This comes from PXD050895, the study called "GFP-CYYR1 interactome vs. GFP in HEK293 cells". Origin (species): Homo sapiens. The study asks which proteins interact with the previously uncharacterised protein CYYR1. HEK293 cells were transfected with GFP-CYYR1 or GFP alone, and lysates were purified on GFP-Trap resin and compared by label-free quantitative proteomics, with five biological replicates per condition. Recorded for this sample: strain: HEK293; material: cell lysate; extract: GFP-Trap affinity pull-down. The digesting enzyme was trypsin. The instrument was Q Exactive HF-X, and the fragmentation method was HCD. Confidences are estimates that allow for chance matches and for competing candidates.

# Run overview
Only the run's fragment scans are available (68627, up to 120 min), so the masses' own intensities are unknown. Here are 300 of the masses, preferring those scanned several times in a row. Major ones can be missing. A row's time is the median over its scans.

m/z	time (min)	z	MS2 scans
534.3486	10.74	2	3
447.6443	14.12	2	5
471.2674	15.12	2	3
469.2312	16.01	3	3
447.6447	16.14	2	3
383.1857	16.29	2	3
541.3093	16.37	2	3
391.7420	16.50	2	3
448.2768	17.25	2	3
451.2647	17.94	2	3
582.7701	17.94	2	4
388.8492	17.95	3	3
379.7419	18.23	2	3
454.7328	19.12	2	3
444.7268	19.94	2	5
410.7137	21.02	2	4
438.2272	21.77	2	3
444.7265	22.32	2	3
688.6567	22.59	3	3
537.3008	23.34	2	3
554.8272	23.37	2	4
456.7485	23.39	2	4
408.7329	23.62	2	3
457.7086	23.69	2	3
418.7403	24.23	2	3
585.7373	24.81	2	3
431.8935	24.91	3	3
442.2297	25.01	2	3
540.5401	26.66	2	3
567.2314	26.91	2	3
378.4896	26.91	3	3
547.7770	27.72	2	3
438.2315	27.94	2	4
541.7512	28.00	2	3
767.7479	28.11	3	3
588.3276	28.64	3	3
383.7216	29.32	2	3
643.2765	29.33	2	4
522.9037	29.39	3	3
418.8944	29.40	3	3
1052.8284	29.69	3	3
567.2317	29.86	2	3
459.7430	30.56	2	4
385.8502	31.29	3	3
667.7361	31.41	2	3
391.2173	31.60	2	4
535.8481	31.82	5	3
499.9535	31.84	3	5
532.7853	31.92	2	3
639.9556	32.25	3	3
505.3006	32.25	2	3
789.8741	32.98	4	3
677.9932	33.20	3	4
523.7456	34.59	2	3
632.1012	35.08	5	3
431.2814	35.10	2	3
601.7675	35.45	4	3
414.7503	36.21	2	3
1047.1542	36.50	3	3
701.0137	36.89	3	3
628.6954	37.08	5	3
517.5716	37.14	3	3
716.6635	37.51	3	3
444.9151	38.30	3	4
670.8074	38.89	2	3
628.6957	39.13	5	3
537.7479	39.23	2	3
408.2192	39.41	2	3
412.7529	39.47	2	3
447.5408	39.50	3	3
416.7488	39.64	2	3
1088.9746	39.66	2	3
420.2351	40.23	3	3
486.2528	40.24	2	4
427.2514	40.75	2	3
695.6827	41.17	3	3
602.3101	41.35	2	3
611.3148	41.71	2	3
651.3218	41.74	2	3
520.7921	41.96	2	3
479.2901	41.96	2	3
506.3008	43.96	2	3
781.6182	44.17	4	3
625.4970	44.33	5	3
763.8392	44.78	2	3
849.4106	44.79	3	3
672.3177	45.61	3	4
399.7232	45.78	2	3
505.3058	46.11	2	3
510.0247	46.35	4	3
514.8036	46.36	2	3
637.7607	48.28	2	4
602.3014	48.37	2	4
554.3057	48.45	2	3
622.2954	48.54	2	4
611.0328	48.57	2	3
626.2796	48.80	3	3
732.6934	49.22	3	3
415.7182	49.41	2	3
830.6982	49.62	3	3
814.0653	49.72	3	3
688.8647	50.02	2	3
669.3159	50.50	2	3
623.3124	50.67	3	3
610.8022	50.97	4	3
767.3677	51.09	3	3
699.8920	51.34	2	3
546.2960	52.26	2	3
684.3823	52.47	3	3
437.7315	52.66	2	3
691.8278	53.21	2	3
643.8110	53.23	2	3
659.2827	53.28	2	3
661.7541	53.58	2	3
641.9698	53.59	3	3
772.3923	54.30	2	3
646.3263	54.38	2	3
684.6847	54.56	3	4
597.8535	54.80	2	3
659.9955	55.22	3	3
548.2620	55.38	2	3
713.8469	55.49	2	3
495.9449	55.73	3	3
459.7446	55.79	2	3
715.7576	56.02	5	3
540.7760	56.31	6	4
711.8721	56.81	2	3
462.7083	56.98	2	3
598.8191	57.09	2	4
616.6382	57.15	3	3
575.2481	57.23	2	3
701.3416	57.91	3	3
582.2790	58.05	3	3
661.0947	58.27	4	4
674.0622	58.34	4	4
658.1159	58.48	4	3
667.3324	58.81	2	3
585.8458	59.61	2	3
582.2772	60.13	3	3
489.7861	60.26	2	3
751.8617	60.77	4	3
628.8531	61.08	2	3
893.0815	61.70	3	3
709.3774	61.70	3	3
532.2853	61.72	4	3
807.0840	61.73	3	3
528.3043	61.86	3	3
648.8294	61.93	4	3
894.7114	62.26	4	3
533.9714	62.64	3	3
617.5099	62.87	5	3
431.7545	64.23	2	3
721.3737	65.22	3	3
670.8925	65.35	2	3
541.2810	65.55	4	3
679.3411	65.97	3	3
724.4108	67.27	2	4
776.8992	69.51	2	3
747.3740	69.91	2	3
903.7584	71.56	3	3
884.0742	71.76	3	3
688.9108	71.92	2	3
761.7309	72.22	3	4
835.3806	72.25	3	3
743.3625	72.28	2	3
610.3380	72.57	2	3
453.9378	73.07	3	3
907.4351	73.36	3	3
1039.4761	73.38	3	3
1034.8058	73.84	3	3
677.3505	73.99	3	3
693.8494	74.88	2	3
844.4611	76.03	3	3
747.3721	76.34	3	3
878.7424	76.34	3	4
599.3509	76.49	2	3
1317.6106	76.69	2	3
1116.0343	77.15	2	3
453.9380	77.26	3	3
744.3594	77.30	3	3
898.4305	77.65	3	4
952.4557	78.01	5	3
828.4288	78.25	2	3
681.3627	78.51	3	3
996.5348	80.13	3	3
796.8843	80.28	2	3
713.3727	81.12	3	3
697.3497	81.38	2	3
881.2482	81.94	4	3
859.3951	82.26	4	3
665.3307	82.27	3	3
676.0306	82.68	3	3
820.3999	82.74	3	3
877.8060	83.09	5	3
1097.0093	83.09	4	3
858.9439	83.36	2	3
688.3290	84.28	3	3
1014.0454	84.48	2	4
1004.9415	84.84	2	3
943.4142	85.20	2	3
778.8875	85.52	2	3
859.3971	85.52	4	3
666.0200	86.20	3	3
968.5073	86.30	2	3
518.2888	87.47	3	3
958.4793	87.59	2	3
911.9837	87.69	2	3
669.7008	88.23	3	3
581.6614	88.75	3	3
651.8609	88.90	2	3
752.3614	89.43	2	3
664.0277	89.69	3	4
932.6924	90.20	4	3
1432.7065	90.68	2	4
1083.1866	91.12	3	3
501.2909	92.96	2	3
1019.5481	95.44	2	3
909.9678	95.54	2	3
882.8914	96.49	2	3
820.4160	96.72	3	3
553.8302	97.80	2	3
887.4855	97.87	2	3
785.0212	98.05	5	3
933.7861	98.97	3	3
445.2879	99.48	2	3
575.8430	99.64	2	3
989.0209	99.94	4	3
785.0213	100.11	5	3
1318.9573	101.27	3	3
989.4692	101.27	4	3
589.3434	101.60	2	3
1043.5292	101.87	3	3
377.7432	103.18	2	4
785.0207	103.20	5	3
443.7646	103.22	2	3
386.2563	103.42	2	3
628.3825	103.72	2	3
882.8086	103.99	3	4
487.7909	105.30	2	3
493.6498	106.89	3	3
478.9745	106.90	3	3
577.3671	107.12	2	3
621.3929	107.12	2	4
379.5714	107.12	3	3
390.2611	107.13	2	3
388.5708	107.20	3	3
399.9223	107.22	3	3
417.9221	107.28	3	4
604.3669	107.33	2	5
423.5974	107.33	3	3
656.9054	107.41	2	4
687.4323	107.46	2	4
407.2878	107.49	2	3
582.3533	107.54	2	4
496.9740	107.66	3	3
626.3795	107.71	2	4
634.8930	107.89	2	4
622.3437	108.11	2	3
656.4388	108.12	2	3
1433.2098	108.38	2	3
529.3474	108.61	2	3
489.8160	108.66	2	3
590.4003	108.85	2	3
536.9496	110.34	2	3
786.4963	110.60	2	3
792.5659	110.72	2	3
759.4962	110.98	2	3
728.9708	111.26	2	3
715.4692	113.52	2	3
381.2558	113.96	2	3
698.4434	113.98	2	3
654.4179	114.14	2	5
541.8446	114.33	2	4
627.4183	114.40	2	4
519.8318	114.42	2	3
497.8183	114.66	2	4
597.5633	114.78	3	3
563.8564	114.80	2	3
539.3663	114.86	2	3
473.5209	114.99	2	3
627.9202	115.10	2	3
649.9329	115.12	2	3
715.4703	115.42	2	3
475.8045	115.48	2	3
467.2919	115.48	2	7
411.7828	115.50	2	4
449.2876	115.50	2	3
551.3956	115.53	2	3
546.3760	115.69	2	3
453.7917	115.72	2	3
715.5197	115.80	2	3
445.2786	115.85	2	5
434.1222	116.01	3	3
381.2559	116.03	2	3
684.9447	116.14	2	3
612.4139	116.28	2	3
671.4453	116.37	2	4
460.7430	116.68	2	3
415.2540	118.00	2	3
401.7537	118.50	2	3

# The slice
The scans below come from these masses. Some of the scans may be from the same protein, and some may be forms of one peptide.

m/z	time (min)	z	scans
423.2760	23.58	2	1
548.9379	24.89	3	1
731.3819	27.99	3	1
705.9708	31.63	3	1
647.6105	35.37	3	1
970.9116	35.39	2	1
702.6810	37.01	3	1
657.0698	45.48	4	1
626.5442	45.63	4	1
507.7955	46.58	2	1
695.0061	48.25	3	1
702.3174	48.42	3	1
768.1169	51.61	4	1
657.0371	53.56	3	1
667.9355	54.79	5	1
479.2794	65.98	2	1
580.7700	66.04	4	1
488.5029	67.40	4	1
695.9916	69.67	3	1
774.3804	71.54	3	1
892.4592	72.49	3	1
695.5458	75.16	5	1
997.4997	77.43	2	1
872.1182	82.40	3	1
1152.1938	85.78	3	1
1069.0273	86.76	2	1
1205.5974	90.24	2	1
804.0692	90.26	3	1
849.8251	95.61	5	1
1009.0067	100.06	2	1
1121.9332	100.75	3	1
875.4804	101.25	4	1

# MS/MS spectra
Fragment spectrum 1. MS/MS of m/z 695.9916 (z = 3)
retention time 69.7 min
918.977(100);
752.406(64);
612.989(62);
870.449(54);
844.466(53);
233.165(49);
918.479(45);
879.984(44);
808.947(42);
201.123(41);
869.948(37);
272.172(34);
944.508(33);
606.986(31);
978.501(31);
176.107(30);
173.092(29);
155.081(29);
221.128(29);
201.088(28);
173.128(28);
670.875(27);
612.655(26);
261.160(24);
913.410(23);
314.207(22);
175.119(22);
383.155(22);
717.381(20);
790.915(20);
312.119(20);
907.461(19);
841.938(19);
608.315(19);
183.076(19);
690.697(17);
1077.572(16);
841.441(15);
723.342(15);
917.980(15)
Annotated peaks: 913.410 [y15++], 261.160 [b2+], 173.092 [y3-H2O++], 233.165 [a2+]
Suggested sequence: LFLDGEEEKEWAFEESK (0.60); alternatively anything else (0.40)
Likely co-fragmented peptide: TVIVAALDGTFQR (2+), giving 175.119 [y1+], 201.123 [b2+], 314.207 [b3+], 608.315 [y5+], 723.342 [y6+], 907.461 [y8+], 978.501 [y9+], 1077.572 [y10+]

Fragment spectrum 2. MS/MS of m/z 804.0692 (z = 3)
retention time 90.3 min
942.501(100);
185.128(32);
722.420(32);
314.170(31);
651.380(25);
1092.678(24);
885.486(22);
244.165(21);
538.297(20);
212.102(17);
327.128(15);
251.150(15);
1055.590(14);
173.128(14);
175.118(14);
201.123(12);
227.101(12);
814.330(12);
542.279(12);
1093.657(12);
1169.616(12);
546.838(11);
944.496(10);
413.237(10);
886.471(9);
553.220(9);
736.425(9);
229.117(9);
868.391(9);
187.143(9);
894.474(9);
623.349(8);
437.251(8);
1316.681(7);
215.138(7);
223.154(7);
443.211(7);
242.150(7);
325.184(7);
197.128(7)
Annotated peaks: 175.118 [y1+], 437.251 [y3+], 538.297 [y4+], 651.380 [y5+], 722.420 [y6+], 885.486 [y7+], 942.501 [y8+], 1055.590 [y9+], 1169.616 [y10+], 1316.681 [y11+], 185.128 [b2+], 314.170 [b3+], 413.237 [b4+], 542.279 [b5+], 868.391 [b8+], 173.128 [internal TV-CO], 187.143 [internal IT-CO], 197.128 [internal IT-H2O], 201.123 [internal TV], 212.102 [internal NP], 215.138 [internal IT], 227.101 [internal EP], 229.117 [internal EV], 327.128 [internal PDN], 553.220 [internal PDNPE]
Suggested sequence: ALEVEPDNPEFNIGYAITVYR (0.99)

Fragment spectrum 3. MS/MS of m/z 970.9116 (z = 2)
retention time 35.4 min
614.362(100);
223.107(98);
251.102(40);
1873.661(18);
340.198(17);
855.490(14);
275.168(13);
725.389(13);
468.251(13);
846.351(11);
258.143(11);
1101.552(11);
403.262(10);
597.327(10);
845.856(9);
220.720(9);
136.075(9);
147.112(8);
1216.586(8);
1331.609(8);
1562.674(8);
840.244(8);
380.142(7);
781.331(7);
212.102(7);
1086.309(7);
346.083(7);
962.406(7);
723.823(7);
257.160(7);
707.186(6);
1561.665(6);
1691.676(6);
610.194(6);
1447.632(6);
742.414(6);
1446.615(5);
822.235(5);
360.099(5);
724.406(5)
Annotated peaks: 147.112 [y1+], 275.168 [y2+], 403.262 [y3+], 614.362 [y5+], 742.414 [y6+], 855.490 [y7+], 1101.552 [y9+], 1216.586 [y10+], 1331.609 [y11+], 723.823 [y12++], 1561.665 [y13+], 781.331 [y13++], 845.856 [y14++], 251.102 [b2+], 380.142 [b3+], 610.194 [b5+], 840.244 [b7+], 1086.309 [b9+], 257.160 [y2-H2O+], 258.143 [y2-NH3+], 597.327 [y5-NH3+], 725.389 [y6-NH3+], 822.235 [b7-H2O+], 223.107 [a2+], 212.102 [internal PN], 346.083 [internal DDD], 360.099 [internal EDD], 468.251 [internal QPNK], 136.075 [imm Y], 846.351 [y14++ iso1], 1562.674 [y13+ iso1]
Suggested sequence: SYEDDDDMDLQPNKQK (0.99)

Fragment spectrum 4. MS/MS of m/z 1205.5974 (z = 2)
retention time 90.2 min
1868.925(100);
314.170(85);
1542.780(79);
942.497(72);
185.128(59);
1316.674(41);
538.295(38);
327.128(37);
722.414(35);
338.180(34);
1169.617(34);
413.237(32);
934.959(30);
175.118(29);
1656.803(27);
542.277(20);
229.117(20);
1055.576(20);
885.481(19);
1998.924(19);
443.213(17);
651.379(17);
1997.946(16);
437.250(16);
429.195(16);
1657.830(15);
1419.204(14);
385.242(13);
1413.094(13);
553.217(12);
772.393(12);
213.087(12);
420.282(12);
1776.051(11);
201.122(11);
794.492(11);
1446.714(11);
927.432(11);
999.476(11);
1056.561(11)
Same neutral mass as scan 2, at another charge and at about the same time. Shared peaks include that scan's y4+, y5+, y6+, y7+, y8+, y9+, y10+ and y11+.
Annotated peaks: 175.118 [y1+], 338.180 [y2+], 437.250 [y3+], 538.295 [y4+], 651.379 [y5+], 722.414 [y6+], 885.481 [y7+], 942.497 [y8+], 1055.576 [y9+], 1169.617 [y10+], 1316.674 [y11+], 1542.780 [y13+], 1656.803 [y14+], 1868.925 [y16+], 934.959 [y16++], 1997.946 [y17+], 999.476 [y17++], 185.128 [b2+], 314.170 [b3+], 413.237 [b4+], 542.277 [b5+], 385.242 [a4+], 201.122 [internal TV], 213.087 [internal PD], 229.117 [internal EV], 327.128 [internal PDN]
Suggested sequence: ALEVEPDNPEFNIGYAITVYR (0.99)

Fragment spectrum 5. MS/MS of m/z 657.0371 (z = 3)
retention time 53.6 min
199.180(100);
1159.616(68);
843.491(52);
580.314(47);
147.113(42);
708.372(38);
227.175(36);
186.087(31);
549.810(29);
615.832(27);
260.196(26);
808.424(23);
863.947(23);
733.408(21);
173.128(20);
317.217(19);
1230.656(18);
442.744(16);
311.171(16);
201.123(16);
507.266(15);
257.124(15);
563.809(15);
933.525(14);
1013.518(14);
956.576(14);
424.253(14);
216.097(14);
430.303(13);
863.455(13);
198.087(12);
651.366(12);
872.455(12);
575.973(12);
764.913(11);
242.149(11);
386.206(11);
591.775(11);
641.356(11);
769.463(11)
Annotated peaks: 147.113 [y1+], 260.196 [y2+], 317.217 [y3+], 430.303 [y4+], 843.491 [y8+], 956.576 [y9+], 227.175 [b2+], 641.356 [b5+], 442.744 [b7++], 1013.518 [b8+], 507.266 [b8++], 563.809 [b9++], 863.455 [y15-NH3++], 199.180 [a2+], 651.366 [p-NH3+++]
Suggested sequence: LLREEKDELGEQVLGLK (0.99)

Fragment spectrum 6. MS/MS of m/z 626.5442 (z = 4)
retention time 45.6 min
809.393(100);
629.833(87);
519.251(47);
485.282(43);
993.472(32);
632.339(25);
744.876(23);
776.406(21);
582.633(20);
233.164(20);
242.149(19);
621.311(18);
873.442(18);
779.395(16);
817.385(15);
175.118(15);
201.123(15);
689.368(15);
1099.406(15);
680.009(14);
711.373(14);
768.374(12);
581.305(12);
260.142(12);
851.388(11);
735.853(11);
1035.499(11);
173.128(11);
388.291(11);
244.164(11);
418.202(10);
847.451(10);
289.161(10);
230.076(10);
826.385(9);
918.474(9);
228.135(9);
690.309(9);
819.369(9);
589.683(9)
Annotated peaks: 388.291 [y3+], 581.305 [y10++], 629.833 [y11++], 711.373 [y12++], 768.374 [y13++], 242.149 [b2+], 690.309 [b6+], 621.311 [y11-NH3++], 817.385 [y14-NH3++]
Suggested sequence: IQFDEGYDNYPGQEKTDDLKK (0.90)

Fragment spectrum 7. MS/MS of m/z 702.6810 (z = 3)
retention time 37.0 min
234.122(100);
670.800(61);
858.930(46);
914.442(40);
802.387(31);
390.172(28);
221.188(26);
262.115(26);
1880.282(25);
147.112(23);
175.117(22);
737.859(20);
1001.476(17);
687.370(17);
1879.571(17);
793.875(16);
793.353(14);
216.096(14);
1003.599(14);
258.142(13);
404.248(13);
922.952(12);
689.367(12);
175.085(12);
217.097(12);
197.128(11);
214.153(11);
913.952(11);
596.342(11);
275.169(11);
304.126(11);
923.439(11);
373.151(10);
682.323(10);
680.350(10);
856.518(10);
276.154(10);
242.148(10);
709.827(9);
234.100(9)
Annotated peaks: 147.112 [y1+], 276.154 [y2+], 404.248 [y3+], 737.859 [y12++], 802.387 [y13++], 858.930 [y14++], 922.952 [y15++], 262.115 [b2+], 390.172 [b3+], 258.142 [y2-H2O+], 793.875 [y13-NH3++], 913.952 [y15-H2O++], 914.442 [y15-NH3++], 373.151 [b3-NH3+], 234.122 [a2+], 214.153 [internal QL-CO], 242.148 [internal QL]
Suggested sequence: NFQLEEEEQNEAKLKEK (0.90)

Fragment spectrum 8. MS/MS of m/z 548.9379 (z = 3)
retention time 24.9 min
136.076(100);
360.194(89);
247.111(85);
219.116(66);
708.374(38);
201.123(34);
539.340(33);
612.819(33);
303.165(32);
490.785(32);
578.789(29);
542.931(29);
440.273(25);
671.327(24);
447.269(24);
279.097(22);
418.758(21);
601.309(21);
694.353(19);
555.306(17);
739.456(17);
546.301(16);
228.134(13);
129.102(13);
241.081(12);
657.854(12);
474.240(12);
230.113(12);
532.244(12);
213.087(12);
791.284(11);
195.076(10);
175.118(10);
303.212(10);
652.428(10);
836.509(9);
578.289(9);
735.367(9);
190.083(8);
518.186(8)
Annotated peaks: 303.212 [y2+], 440.273 [y3+], 539.340 [y4+], 652.428 [y5+], 739.456 [y6+], 836.509 [y7+], 418.758 [y7++], 447.269 [y8++], 490.785 [y9++], 555.306 [y10++], 612.819 [y11++], 694.353 [y12++], 129.102 [y1-H2O+], 546.301 [y10-H2O++], 241.081 [b2-NH3+], 518.186 [b4-H2O+], 791.284 [b7-H2O+], 230.113 [a2+], 542.931 [p-H2O+++], 201.123 [internal SI], 279.097 [internal YD], 136.076 [imm Y]
Suggested sequence: QEYDESGPSIVHRK (0.99)

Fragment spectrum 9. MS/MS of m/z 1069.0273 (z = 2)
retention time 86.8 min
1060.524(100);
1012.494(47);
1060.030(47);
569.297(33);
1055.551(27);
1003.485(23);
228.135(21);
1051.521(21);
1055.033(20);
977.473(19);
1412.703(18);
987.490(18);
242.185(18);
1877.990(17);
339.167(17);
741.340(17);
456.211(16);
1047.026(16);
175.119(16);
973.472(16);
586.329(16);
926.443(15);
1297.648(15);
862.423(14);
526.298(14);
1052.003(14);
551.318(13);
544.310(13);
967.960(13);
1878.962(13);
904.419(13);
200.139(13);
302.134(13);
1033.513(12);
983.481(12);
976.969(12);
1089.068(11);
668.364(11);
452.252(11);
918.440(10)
Annotated peaks: nothing assigned
Suggested sequence: unidentified

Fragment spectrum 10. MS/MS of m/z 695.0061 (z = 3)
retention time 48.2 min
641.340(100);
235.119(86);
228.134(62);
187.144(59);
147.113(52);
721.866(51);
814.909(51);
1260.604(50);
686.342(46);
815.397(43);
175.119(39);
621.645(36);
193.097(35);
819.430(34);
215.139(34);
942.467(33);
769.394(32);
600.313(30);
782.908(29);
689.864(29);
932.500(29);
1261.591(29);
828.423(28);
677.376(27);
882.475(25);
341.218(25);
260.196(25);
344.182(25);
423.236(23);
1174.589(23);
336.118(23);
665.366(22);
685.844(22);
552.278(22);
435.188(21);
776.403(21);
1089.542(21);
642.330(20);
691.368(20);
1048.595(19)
Annotated peaks: 147.113 [y1+], 721.866 [y13++], 814.909 [y14++], 621.645 [y16+++], 782.908 [y14-CH4SO++], 193.097 [a2+]
Suggested sequence: GYPHWPARIDEM(ox)PEAAVK (0.60); alternatively anything else (0.40)
Likely co-fragmented peptide: KGNFNYIEFTR (2+), giving 175.119 [y1+], 423.236 [y3+], 552.278 [y4+], 665.366 [y5+], 828.423 [y6+], 942.467 [y7+], 1089.542 [y8+], 1260.604 [y10+]

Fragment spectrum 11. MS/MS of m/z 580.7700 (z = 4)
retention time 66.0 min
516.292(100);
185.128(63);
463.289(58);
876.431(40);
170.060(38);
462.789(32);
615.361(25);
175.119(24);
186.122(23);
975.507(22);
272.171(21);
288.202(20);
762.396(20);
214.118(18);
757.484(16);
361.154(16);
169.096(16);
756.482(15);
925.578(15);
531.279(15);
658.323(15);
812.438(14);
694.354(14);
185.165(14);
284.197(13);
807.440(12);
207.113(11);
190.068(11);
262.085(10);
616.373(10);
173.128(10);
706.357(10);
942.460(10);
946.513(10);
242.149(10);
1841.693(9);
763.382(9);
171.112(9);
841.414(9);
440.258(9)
Annotated peaks: 175.119 [y1+], 288.202 [y2+], 531.279 [y4+], 694.354 [y5+], 841.414 [y6+], 942.460 [y7+]
Suggested sequence: WDDMEKIWHHTFYNELR (0.90)

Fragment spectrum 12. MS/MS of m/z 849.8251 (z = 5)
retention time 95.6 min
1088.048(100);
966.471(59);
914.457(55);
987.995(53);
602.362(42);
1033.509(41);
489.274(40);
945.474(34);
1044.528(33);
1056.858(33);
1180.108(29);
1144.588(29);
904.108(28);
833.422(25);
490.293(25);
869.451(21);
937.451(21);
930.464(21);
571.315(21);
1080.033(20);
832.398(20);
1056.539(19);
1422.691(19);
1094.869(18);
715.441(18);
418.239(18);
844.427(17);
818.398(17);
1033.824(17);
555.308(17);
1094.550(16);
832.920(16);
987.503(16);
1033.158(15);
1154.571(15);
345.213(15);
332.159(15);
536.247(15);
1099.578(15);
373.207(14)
Annotated peaks: 555.308 [y10++], 930.464 [y16++], 1080.033 [y18++], 937.451 [y23+++], 966.471 [y24+++], 1033.158 [y26+++], 1056.858 [y27+++], 1094.550 [y28+++], 536.247 [b4+], 332.159 [b3-H2O+], 832.398 [b8-H2O+], 945.474 [b9-H2O+]
Suggested sequence: YSVWIGGSILASLSTFQQM(ox)WISKQEYDESGPSIVHRK as its M+1 isotope (0.40); alternatively YSVWIGGSILASLSTFQ(deam)QM(ox)WISKQEYDESGPSIVHRK (0.20); alternatively YSVWIGGSILASLSTFQQ(deam)M(ox)WISKQEYDESGPSIVHRK (0.20); alternatively anything else (0.20)

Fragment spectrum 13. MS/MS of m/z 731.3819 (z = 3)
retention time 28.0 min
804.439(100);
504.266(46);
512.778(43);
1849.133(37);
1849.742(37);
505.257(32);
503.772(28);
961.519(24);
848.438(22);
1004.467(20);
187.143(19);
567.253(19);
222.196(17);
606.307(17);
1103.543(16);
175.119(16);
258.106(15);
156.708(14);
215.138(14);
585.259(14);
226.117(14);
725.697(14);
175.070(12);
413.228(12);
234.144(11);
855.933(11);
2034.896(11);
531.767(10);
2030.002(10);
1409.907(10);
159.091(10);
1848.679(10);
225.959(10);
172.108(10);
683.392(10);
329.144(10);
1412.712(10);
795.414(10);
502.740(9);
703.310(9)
Annotated peaks: 234.144 [y2+], 505.257 [y5+], 606.307 [y6+], 848.438 [y8+], 961.519 [y9+], 804.439 [y16++], 175.070 [b2+], 585.259 [b6+], 1004.467 [b11+], 502.740 [b11++], 1103.543 [b12+], 258.106 [b3-H2O+], 329.144 [b4-H2O+], 567.253 [b6-H2O+], 725.697 [p-NH3+++], 226.117 [internal GPA]
Suggested sequence: SSTATHPPGPAVQLNKTPSSSK (0.90)

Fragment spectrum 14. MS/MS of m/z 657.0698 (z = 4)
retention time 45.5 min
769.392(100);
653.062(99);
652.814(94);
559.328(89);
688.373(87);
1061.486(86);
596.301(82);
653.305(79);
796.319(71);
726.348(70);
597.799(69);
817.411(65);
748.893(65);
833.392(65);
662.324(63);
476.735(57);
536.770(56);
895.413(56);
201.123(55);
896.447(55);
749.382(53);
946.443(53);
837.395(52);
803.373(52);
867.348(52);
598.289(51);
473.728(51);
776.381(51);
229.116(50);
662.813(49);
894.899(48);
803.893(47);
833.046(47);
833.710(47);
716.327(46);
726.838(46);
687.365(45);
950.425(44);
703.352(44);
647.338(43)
Annotated peaks: 559.328 [y5+], 688.373 [y6+], 817.411 [y7+], 946.443 [y8+], 473.728 [y8++], 1061.486 [y9+], 716.327 [y12++], 837.395 [y14++], 894.899 [y15++], 833.046 [y21+++], 596.301 [b5+], 476.735 [b8++], 597.799 [b10++], 662.324 [b11++], 726.348 [b12++], 950.425 [y16-NH3++], 653.305 [b11-H2O++], 652.814 [p-NH3++++], 201.123 [internal DL-CO], 229.116 [internal DL], 653.062 [p-NH3++++ iso1]
Suggested sequence: KMQAHIQDLEEQLDEEEGARQK (0.99)

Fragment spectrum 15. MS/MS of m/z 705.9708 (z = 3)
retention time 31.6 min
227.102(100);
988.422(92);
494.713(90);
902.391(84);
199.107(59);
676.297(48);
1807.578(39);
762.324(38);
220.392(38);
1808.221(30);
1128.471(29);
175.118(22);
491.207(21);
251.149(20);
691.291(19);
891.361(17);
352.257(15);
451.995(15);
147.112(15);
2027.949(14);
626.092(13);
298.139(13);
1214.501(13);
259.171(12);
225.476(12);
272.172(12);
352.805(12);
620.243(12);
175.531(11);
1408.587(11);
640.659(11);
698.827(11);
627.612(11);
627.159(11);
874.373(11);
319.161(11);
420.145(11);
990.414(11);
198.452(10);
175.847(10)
Annotated peaks: 147.112 [y1+], 319.161 [y3+], 491.207 [y5+], 620.243 [y6+], 691.291 [y7+], 762.324 [y8+], 891.361 [y9+], 988.422 [y10+], 494.713 [y10++], 1214.501 [y12+], 676.297 [b6+], 902.391 [b8+], 1128.471 [b10+], 199.107 [b2-NH3+], 1408.587 [b13-NH3+], 227.102 [internal EP], 298.139 [internal PEA]
Suggested sequence: KSCVEEPEPEPEAAEGDGDK (0.99)

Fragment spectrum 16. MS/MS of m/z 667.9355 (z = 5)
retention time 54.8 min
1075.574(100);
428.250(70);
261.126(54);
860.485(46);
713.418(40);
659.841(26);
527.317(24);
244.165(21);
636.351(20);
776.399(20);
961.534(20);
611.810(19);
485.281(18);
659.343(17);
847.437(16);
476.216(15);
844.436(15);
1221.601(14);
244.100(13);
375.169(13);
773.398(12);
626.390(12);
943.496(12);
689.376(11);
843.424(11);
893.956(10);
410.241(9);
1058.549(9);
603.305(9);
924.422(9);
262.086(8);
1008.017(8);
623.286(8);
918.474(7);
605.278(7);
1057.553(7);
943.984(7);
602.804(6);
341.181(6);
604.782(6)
Annotated peaks: 773.398 [y6+], 844.436 [y7+], 659.343 [y12++], 843.424 [y15++], 893.956 [y16++], 943.496 [y17++], 1008.017 [y18++], 847.437 [y23+++], 924.422 [b8+], 604.782 [b11++], 605.278 [b11++ iso1], 659.841 [y12++ iso1]
Suggested sequence: TVQHQDSQVNALEVTPDRSMIAAAGYQHIR (0.90)
Likely co-fragmented peptide: IM(ox)NTFSVVPSPK (2+), giving 244.165 [y2+], 261.126 [b2+], 375.169 [b3+], 428.250 [y4+], 476.216 [b4+], 527.317 [y5+], 623.286 [b5+], 626.390 [y6+], 713.418 [y7+], 860.485 [y8+], 961.534 [y9+], 1075.574 [y10+]

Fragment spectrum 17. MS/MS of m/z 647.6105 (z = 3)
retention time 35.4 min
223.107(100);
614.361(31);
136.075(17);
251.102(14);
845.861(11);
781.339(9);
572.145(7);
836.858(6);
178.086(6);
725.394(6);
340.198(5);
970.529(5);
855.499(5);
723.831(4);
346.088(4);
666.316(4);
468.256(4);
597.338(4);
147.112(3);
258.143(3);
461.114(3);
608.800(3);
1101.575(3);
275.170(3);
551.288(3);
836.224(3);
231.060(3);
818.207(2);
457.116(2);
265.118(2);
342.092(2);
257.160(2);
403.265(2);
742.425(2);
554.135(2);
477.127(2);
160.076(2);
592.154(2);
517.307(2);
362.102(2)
The same neutral mass as scan 3, at another charge and at about the same time. Recurring here: scan 3's y3+, y5+, y6+, y7+, y9+, y12++, y13++ and y14++.
Annotated peaks: 147.112 [y1+], 275.170 [y2+], 403.265 [y3+], 517.307 [y4+], 614.361 [y5+], 742.425 [y6+], 855.499 [y7+], 970.529 [y8+], 1101.575 [y9+], 551.288 [y9++], 608.800 [y10++], 666.316 [y11++], 723.831 [y12++], 781.339 [y13++], 845.861 [y14++], 251.102 [b2+], 257.160 [y2-H2O+], 258.143 [y2-NH3+], 597.338 [y5-NH3+], 725.394 [y6-NH3+], 836.858 [y14-H2O++], 223.107 [a2+], 231.060 [internal DD], 340.198 [internal PNK], 346.088 [internal DDD], 362.102 [internal DDM], 461.114 [internal DDDD], 468.256 [internal QPNK], 477.127 [internal DDDM], 136.075 [imm Y]
Suggested sequence: SYEDDDDMDLQPNKQK (0.99)

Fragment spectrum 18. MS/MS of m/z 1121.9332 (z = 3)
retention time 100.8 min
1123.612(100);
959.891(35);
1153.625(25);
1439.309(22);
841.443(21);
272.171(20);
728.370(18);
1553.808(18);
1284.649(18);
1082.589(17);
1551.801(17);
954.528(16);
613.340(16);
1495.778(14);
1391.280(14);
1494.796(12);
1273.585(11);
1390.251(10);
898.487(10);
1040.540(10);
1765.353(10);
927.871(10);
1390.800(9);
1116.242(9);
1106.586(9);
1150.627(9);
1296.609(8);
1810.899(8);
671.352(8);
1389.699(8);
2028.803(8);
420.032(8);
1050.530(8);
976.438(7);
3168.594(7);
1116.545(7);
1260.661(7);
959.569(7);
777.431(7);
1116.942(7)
Annotated peaks: 272.171 [y2+], 613.340 [y5+], 728.370 [y6+], 841.443 [y7+], 954.528 [y8+], 1082.589 [y9+], 1153.625 [y10+], 1284.649 [y11+], 1494.796 [y13+], 1551.801 [y14+], 671.352 [b11++], 777.431 [b13++], 898.487 [b16-NH3++], 1116.242 [p-NH3+++]
Suggested sequence: TIDEKEELRNILVGTTGPIMAQLLDNNLPR (0.90)

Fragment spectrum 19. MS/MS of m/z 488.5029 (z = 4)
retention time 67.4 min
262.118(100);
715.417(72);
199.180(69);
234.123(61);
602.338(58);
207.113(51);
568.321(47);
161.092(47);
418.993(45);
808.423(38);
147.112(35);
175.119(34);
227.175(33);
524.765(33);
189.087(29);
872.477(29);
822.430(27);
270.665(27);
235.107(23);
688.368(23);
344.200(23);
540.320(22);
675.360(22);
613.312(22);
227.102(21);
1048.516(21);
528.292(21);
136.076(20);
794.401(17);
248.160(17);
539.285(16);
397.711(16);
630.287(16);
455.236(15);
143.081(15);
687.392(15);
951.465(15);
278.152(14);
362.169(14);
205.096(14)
Annotated peaks: 147.112 [y1+], 278.152 [y2+], 528.292 [y4+], 675.360 [y5+], 822.430 [y6+], 951.465 [y7+], 1048.516 [y8+], 524.765 [y8++], 808.423 [y14++], 539.285 [y14+++], 189.087 [b2+], 161.092 [a2+], 455.236 [internal PGRGS], 568.321 [internal PGRGSI]
Suggested sequence: TSFPGRGSIPEFFHIMK (0.99)

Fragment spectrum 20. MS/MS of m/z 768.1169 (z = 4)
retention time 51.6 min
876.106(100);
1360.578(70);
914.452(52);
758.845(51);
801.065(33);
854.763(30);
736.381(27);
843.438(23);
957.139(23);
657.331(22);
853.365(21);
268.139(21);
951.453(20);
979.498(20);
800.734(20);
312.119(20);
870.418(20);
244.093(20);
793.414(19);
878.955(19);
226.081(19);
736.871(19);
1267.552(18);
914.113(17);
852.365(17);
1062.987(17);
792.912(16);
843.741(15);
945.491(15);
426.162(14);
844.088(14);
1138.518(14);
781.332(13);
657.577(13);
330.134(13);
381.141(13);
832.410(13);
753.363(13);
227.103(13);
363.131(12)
Annotated peaks: 736.381 [y12++], 792.912 [y13++], 843.438 [y14++], 878.955 [y15++], 800.734 [y21+++], 843.741 [y22+++], 876.106 [y23+++], 914.113 [y24+++], 957.139 [y25+++], 330.134 [b3+], 312.119 [b3-H2O+], 426.162 [b4-H2O+], 793.414 [y13++ iso1], 801.065 [y21+++ iso1], 914.452 [y24+++ iso1]
Suggested sequence: EAENPEGEEKEAATLEVERPLPM(ox)EVEK (0.90)

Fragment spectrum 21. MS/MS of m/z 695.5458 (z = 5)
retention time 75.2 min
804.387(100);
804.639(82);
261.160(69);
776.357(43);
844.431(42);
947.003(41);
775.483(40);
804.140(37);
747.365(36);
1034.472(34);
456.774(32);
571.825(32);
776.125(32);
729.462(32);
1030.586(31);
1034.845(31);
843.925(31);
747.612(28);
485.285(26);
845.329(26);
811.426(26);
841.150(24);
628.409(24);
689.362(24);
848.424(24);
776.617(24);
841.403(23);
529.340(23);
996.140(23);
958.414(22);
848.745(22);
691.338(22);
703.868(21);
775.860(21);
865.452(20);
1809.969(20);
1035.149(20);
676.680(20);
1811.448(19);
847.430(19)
Annotated peaks: 529.340 [y5+], 628.409 [y6+], 775.483 [y7+], 456.774 [y8++], 703.868 [y12++], 261.160 [b2+], 804.387 [b7+], 1034.472 [b17++]
Suggested sequence: LFLDGEEEKEWAFEESKIDEHHFVAVALR (0.90)

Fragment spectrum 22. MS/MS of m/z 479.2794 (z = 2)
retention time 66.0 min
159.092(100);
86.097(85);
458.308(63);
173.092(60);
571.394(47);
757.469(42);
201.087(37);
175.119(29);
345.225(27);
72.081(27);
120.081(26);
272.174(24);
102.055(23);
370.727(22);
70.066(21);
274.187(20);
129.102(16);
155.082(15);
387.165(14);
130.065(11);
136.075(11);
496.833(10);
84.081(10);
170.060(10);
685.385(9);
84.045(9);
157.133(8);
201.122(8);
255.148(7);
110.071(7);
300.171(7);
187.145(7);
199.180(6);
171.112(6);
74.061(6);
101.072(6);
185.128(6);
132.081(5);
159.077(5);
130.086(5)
Annotated peaks: 175.119 [y1+], 274.187 [y2+], 345.225 [y3+], 458.308 [y4+], 571.394 [y5+], 757.469 [y6+], 201.087 [b2+], 387.165 [b3+], 370.727 [y6-NH3++], 173.092 [a2+], 157.133 [internal LA-CO], 171.112 [internal AV], 185.128 [internal LA], 272.174 [internal WL-CO], 300.171 [internal WL], 72.081 [imm V], 84.045 [imm E-H2O], 86.097 [imm L/I], 102.055 [imm E], 159.092 [imm W]
Suggested sequence: AEWLLAVR (0.99)

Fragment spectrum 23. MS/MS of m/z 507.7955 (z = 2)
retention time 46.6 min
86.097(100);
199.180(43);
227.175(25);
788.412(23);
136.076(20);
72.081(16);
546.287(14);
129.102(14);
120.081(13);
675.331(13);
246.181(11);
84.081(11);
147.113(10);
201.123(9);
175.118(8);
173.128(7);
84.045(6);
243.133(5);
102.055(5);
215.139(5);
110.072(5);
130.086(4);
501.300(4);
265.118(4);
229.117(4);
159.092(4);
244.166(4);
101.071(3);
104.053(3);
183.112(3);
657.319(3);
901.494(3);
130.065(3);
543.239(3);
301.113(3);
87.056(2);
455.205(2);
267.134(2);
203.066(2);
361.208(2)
Annotated peaks: 147.113 [y1+], 246.181 [y2+], 361.208 [y3+], 546.287 [y6+], 675.331 [y7+], 788.412 [y8+], 901.494 [y9+], 227.175 [b2+], 129.102 [y1-H2O+], 130.086 [y1-NH3+], 657.319 [y7-H2O+], 199.180 [a2+], 215.139 [internal LE-CO], 243.133 [internal LE], 301.113 [internal GGAD], 72.081 [imm V], 84.045 [imm E-H2O], 84.081 [imm K-NH3], 86.097 [imm L/I], 102.055 [imm E]
Suggested sequence: LLLEGGADVK (0.99)

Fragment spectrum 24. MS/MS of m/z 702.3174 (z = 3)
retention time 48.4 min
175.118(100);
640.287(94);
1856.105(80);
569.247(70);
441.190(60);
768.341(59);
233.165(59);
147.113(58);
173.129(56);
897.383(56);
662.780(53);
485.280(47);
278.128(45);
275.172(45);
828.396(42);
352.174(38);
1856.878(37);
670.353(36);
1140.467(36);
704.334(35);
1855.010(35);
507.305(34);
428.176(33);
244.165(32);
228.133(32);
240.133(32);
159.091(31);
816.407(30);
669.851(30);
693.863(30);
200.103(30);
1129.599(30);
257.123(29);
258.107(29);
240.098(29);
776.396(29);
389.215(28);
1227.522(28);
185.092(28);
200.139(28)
Annotated peaks: 175.118 [y1+], 278.128 [y2+], 441.190 [y3+], 569.247 [y4+], 640.287 [y5+], 768.341 [y6+], 897.383 [y7+], 1140.467 [y10+], 662.780 [y12++], 389.215 [b3+], 233.165 [a2+], 185.092 [internal PS], 200.103 [internal QA], 240.098 [internal EQ-H2O], 257.123 [internal QQ], 258.107 [internal EQ], 428.176 [internal PSGGE]
Suggested sequence: FIQQTYPSGGEEQAQYCR (0.99)

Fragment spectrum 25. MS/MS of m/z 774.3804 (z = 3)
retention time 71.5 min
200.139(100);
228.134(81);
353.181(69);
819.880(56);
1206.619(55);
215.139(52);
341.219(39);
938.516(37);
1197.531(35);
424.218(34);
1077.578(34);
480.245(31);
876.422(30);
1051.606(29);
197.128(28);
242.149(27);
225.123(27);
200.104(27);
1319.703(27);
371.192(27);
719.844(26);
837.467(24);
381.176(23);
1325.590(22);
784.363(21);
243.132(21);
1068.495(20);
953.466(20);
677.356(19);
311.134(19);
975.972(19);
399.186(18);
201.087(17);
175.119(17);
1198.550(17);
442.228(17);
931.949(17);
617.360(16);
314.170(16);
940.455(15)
Annotated peaks: 175.119 [y1+], 677.356 [y6+], 953.466 [y8+], 1068.495 [y9+], 1197.531 [y10+], 1325.590 [y11+], 719.844 [y12++], 784.363 [y13++], 819.880 [y14++], 876.422 [y15++], 940.455 [y16++], 975.972 [y17++], 243.132 [b2+], 371.192 [b3+], 442.228 [b4+], 931.949 [y16-NH3++], 225.123 [b2-H2O+], 353.181 [b3-H2O+], 424.218 [b4-H2O+], 215.139 [a2+], 200.104 [internal QA], 200.139 [internal KA], 201.087 [internal AE], 242.149 [internal LQ], 314.170 [internal IAE]
Suggested sequence: ELQAQIAELQEDFESEKASR (0.99)

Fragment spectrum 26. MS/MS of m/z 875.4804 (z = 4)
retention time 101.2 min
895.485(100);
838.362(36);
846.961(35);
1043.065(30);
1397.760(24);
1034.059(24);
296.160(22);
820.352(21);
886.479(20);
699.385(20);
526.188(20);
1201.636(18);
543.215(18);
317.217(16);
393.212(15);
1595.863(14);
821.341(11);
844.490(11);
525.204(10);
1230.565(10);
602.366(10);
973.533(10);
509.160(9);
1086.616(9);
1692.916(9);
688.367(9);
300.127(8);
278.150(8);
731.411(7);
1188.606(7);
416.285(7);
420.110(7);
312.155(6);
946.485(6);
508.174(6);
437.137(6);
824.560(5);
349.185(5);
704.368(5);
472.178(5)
Annotated peaks: 824.560 [y8+], 1188.606 [b21++]
Suggested sequence: TIHFPSGQTLDVFEAAELYQKEGIPLIILAGK (0.60); alternatively anything else (0.40)

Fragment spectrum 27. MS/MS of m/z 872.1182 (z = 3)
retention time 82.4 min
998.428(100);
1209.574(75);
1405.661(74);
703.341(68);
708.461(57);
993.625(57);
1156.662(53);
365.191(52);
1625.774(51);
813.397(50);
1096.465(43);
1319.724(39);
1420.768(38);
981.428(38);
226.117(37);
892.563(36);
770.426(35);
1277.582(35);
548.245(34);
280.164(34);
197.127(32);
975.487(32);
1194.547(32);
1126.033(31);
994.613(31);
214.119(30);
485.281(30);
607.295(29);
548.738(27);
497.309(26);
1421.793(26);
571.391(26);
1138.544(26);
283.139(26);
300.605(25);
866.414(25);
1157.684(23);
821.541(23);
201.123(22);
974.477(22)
Annotated peaks: 571.391 [y5+], 708.461 [y6+], 821.541 [y7+], 892.563 [y8+], 993.625 [y9+], 497.309 [y9++], 1156.662 [y10+], 1319.724 [y11+], 1420.768 [y12+], 607.295 [b6+], 998.428 [b9+], 548.245 [b10++], 1194.547 [b11+], 1277.582 [b12-H2O+]
Suggested sequence: HGANLNFEDPVTYYTALHIAVLR (0.99)

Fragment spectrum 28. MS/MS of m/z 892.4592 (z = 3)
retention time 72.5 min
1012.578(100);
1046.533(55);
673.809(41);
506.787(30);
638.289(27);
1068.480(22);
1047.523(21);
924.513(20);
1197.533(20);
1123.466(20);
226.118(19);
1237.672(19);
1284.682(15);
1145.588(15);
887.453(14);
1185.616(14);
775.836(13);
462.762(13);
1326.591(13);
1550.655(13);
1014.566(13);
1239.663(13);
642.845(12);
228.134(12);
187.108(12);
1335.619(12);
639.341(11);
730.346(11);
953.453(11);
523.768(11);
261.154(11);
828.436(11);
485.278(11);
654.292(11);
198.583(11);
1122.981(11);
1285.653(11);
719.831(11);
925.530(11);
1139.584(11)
Compared with scan 25, this peptide measures about 354.24 Da heavier. Recurring here: that scan's y8+, y9+, y10+ and y12++.
Annotated peaks: 953.453 [y8+], 1068.480 [y9+], 1197.533 [y10+], 719.831 [y12++], 924.513 [b8+], 462.762 [b8++], 1237.672 [b11+], 654.292 [y11-H2O++], 1550.655 [y13-NH3+], 775.836 [y13-NH3++]
Suggested sequence: VVRELQAQIAELQEDFESEKASR (0.60); alternatively anything else (0.40)

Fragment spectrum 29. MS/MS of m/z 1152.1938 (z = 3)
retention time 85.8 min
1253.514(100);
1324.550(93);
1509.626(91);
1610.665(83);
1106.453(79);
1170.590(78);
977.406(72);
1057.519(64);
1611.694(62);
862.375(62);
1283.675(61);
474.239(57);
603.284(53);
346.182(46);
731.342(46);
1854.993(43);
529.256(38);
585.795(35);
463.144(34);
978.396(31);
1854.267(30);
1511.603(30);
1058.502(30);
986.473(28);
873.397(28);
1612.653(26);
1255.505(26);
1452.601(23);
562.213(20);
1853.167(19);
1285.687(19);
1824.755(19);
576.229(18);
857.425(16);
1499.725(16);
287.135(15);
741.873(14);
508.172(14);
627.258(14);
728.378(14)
Annotated peaks: 346.182 [y3+], 474.239 [y4+], 603.284 [y5+], 731.342 [y6+], 862.375 [y7+], 977.406 [y8+], 1106.453 [y9+], 1253.514 [y10+], 627.258 [y10++], 1324.550 [y11+], 1452.601 [y12+], 1509.626 [y13+], 1610.665 [y14+], 1824.755 [y16+], 978.396 [y17++], 728.378 [b7+], 857.425 [b8+], 986.473 [b9+], 1057.519 [b10+], 529.256 [b10++], 1170.590 [b11+], 585.795 [b11++], 1283.675 [b12+], 1499.725 [b14+], 873.397 [b16++], 741.873 [b14-NH3++], 287.135 [internal TGQ], 463.144 [internal SEMD]
Suggested sequence: LGATKQEEEALLSEMDVTGQAFEDMQEQNGR (0.99)

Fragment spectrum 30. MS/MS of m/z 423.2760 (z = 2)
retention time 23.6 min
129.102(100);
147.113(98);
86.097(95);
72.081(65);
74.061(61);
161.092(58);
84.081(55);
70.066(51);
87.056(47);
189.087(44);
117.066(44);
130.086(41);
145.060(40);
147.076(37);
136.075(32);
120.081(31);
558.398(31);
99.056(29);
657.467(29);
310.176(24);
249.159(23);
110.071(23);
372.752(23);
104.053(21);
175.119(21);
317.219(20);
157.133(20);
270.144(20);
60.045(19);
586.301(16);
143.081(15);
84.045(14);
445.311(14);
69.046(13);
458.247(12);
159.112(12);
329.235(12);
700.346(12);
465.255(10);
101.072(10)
Annotated peaks: 147.113 [y1+], 317.219 [y3+], 445.311 [y4+], 558.398 [y5+], 657.467 [y6+], 329.235 [y6++], 372.752 [y7++], 189.087 [b2+], 129.102 [y1-H2O+], 130.086 [y1-NH3+], 270.144 [b3-H2O+], 74.061 [a1+], 161.092 [a2+], 60.045 [imm S], 72.081 [imm V], 84.081 [imm K-NH3], 86.097 [imm L/I]
Suggested sequence: TSVIKGIK (0.99)

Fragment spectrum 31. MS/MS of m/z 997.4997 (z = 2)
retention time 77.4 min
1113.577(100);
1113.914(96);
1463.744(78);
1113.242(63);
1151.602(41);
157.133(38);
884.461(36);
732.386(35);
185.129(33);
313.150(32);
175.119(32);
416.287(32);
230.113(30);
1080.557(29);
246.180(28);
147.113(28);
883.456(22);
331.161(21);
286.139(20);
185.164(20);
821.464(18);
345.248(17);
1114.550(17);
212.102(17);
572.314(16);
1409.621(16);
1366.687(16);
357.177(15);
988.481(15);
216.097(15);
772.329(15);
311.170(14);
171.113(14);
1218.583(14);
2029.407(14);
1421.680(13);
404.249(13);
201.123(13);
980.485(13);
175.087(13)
Annotated peaks: 147.113 [y1+], 246.180 [y2+], 345.248 [y3+], 416.287 [y4+], 821.464 [y7+], 1080.557 [y9+], 1151.602 [y10+], 1366.687 [y12+], 1463.744 [y13+], 732.386 [y13++], 185.129 [b2+], 357.177 [b4+], 157.133 [a2+], 988.481 [p-H2O++], 286.139 [internal LGD], 313.150 [internal PSQ]
Suggested sequence: ALGDSSPSQAMQEYIAVVK (0.99)

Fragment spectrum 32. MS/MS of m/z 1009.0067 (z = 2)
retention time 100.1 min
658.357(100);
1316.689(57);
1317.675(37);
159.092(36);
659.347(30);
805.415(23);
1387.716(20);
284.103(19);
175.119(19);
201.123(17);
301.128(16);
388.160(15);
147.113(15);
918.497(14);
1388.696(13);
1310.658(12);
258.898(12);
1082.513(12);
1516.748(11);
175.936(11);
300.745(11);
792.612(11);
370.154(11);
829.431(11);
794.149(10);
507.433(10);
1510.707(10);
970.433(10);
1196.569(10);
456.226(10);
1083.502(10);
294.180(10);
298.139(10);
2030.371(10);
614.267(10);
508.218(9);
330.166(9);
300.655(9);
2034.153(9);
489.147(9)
Annotated peaks: 147.113 [y1+], 658.357 [y5+], 805.415 [y6+], 918.497 [y7+], 1316.689 [y11+], 1387.716 [y12+], 1516.748 [y13+], 301.128 [b2+], 388.160 [b3+], 284.103 [b2-NH3+], 370.154 [b3-H2O+], 201.123 [internal SL], 298.139 [internal EAP], 330.166 [internal SLE], 159.092 [imm W]
Suggested sequence: WNSLEAPDSVLFPWDLK (0.99)

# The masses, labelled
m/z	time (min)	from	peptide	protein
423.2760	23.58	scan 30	TSVIKGIK	MCTS1 (or a close relative)
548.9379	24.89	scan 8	QEYDESGPSIVHRK	ACTG1 (or a close relative)
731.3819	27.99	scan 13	SSTATHPPGPAVQLNKTPSSSK	RRP1B
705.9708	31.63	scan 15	KSCVEEPEPEPEAAEGDGDK	HDGF
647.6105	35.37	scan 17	SYEDDDDMDLQPNKQK	MCMBP
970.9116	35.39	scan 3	SYEDDDDMDLQPNKQK	MCMBP
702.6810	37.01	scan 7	NFQLEEEEQNEAKLKEK	NUB1
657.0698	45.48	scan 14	KMQAHIQDLEEQLDEEEGARQK	MYH10
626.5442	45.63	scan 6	IQFDEGYDNYPGQEKTDDLKK	MRPS31
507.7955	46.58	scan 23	LLLEGGADVK	ASB6
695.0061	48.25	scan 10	GYPHWPARIDEM(ox)PEAAVK (uncertain)	HDGF, if the peptide is right
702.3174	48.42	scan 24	FIQQTYPSGGEEQAQYCR	PDCD6IP
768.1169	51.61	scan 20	EAENPEGEEKEAATLEVERPLPM(ox)EVEK	HDGF
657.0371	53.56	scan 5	LLREEKDELGEQVLGLK	RNF40
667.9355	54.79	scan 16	TVQHQDSQVNALEVTPDRSMIAAAGYQHIR	MLST8
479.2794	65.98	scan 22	AEWLLAVR	AASDHPPT
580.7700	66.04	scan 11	WDDMEKIWHHTFYNELR	ACTG1 (or a close relative)
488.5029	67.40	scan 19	TSFPGRGSIPEFFHIMK	AASDHPPT
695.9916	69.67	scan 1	LFLDGEEEKEWAFEESK (uncertain)	AASDHPPT, if the peptide is right
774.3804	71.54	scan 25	ELQAQIAELQEDFESEKASR	MYH10
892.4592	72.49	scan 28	VVRELQAQIAELQEDFESEKASR (uncertain)	MYH10, if the peptide is right
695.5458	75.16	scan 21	LFLDGEEEKEWAFEESKIDEHHFVAVALR	AASDHPPT
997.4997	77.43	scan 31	ALGDSSPSQAMQEYIAVVK	ACBD6
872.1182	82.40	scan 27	HGANLNFEDPVTYYTALHIAVLR	ASB6
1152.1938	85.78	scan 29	LGATKQEEEALLSEMDVTGQAFEDMQEQNGR	RNF40
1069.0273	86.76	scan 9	not assigned	-
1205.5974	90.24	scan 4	ALEVEPDNPEFNIGYAITVYR	IFIT5
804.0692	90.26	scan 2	ALEVEPDNPEFNIGYAITVYR	IFIT5
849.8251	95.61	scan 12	YSVWIGGSILASLSTFQQM(ox)WISKQEYDESGPSIVHRK as its M+1 isotope (only a guess)	ACTG1 (or a close relative), if the peptide is right
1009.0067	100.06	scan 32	WNSLEAPDSVLFPWDLK	IREB2
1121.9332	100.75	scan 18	TIDEKEELRNILVGTTGPIMAQLLDNNLPR	UBAP1
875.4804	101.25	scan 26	TIHFPSGQTLDVFEAAELYQKEGIPLIILAGK (uncertain)	IREB2, if the peptide is right

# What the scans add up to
- Scans 5 and 29: 2 peptides of E3 ubiquitin-protein ligase BRE1B (RNF40, O75150). These scans cover residues 744-774 and 802-818 of its 1001 residues.
- Scans 8 and 11: 2 peptides of Actin, cytoplasmic 2 (ACTG1, P63261). These scans cover residues 79-95 and 360-373 of its 375 residues. Each could also come from a close relative. Scan 12 may belong here too.
- Scans 14 and 25: 2 peptides of Myosin-10 (MYH10, P35580). These scans cover residues 947-968 and 1115-1134 of its 1976 residues. Scan 28 may belong here too.
- Scans 15 and 20: 2 peptides of Hepatoma-derived growth factor (HDGF, P51858). These scans cover residues 106-125 and 171-197 of its 240 residues. Scan 10 may belong here too.
- Scans 19, 21 and 22: 3 peptides of L-aminoadipate-semialdehyde dehydrogenase-phosphopantetheinyl transferase (AASDHPPT, Q9NRN7). These scans cover residues 31-38, 133-149 and 218-246 of its 309 residues. Scan 1 may belong here too.
- Scans 23 and 27: 2 peptides of Ankyrin repeat and SOCS box protein 6 (ASB6, Q9NWX5). These scans cover residues 91-113 and 195-204 of its 421 residues.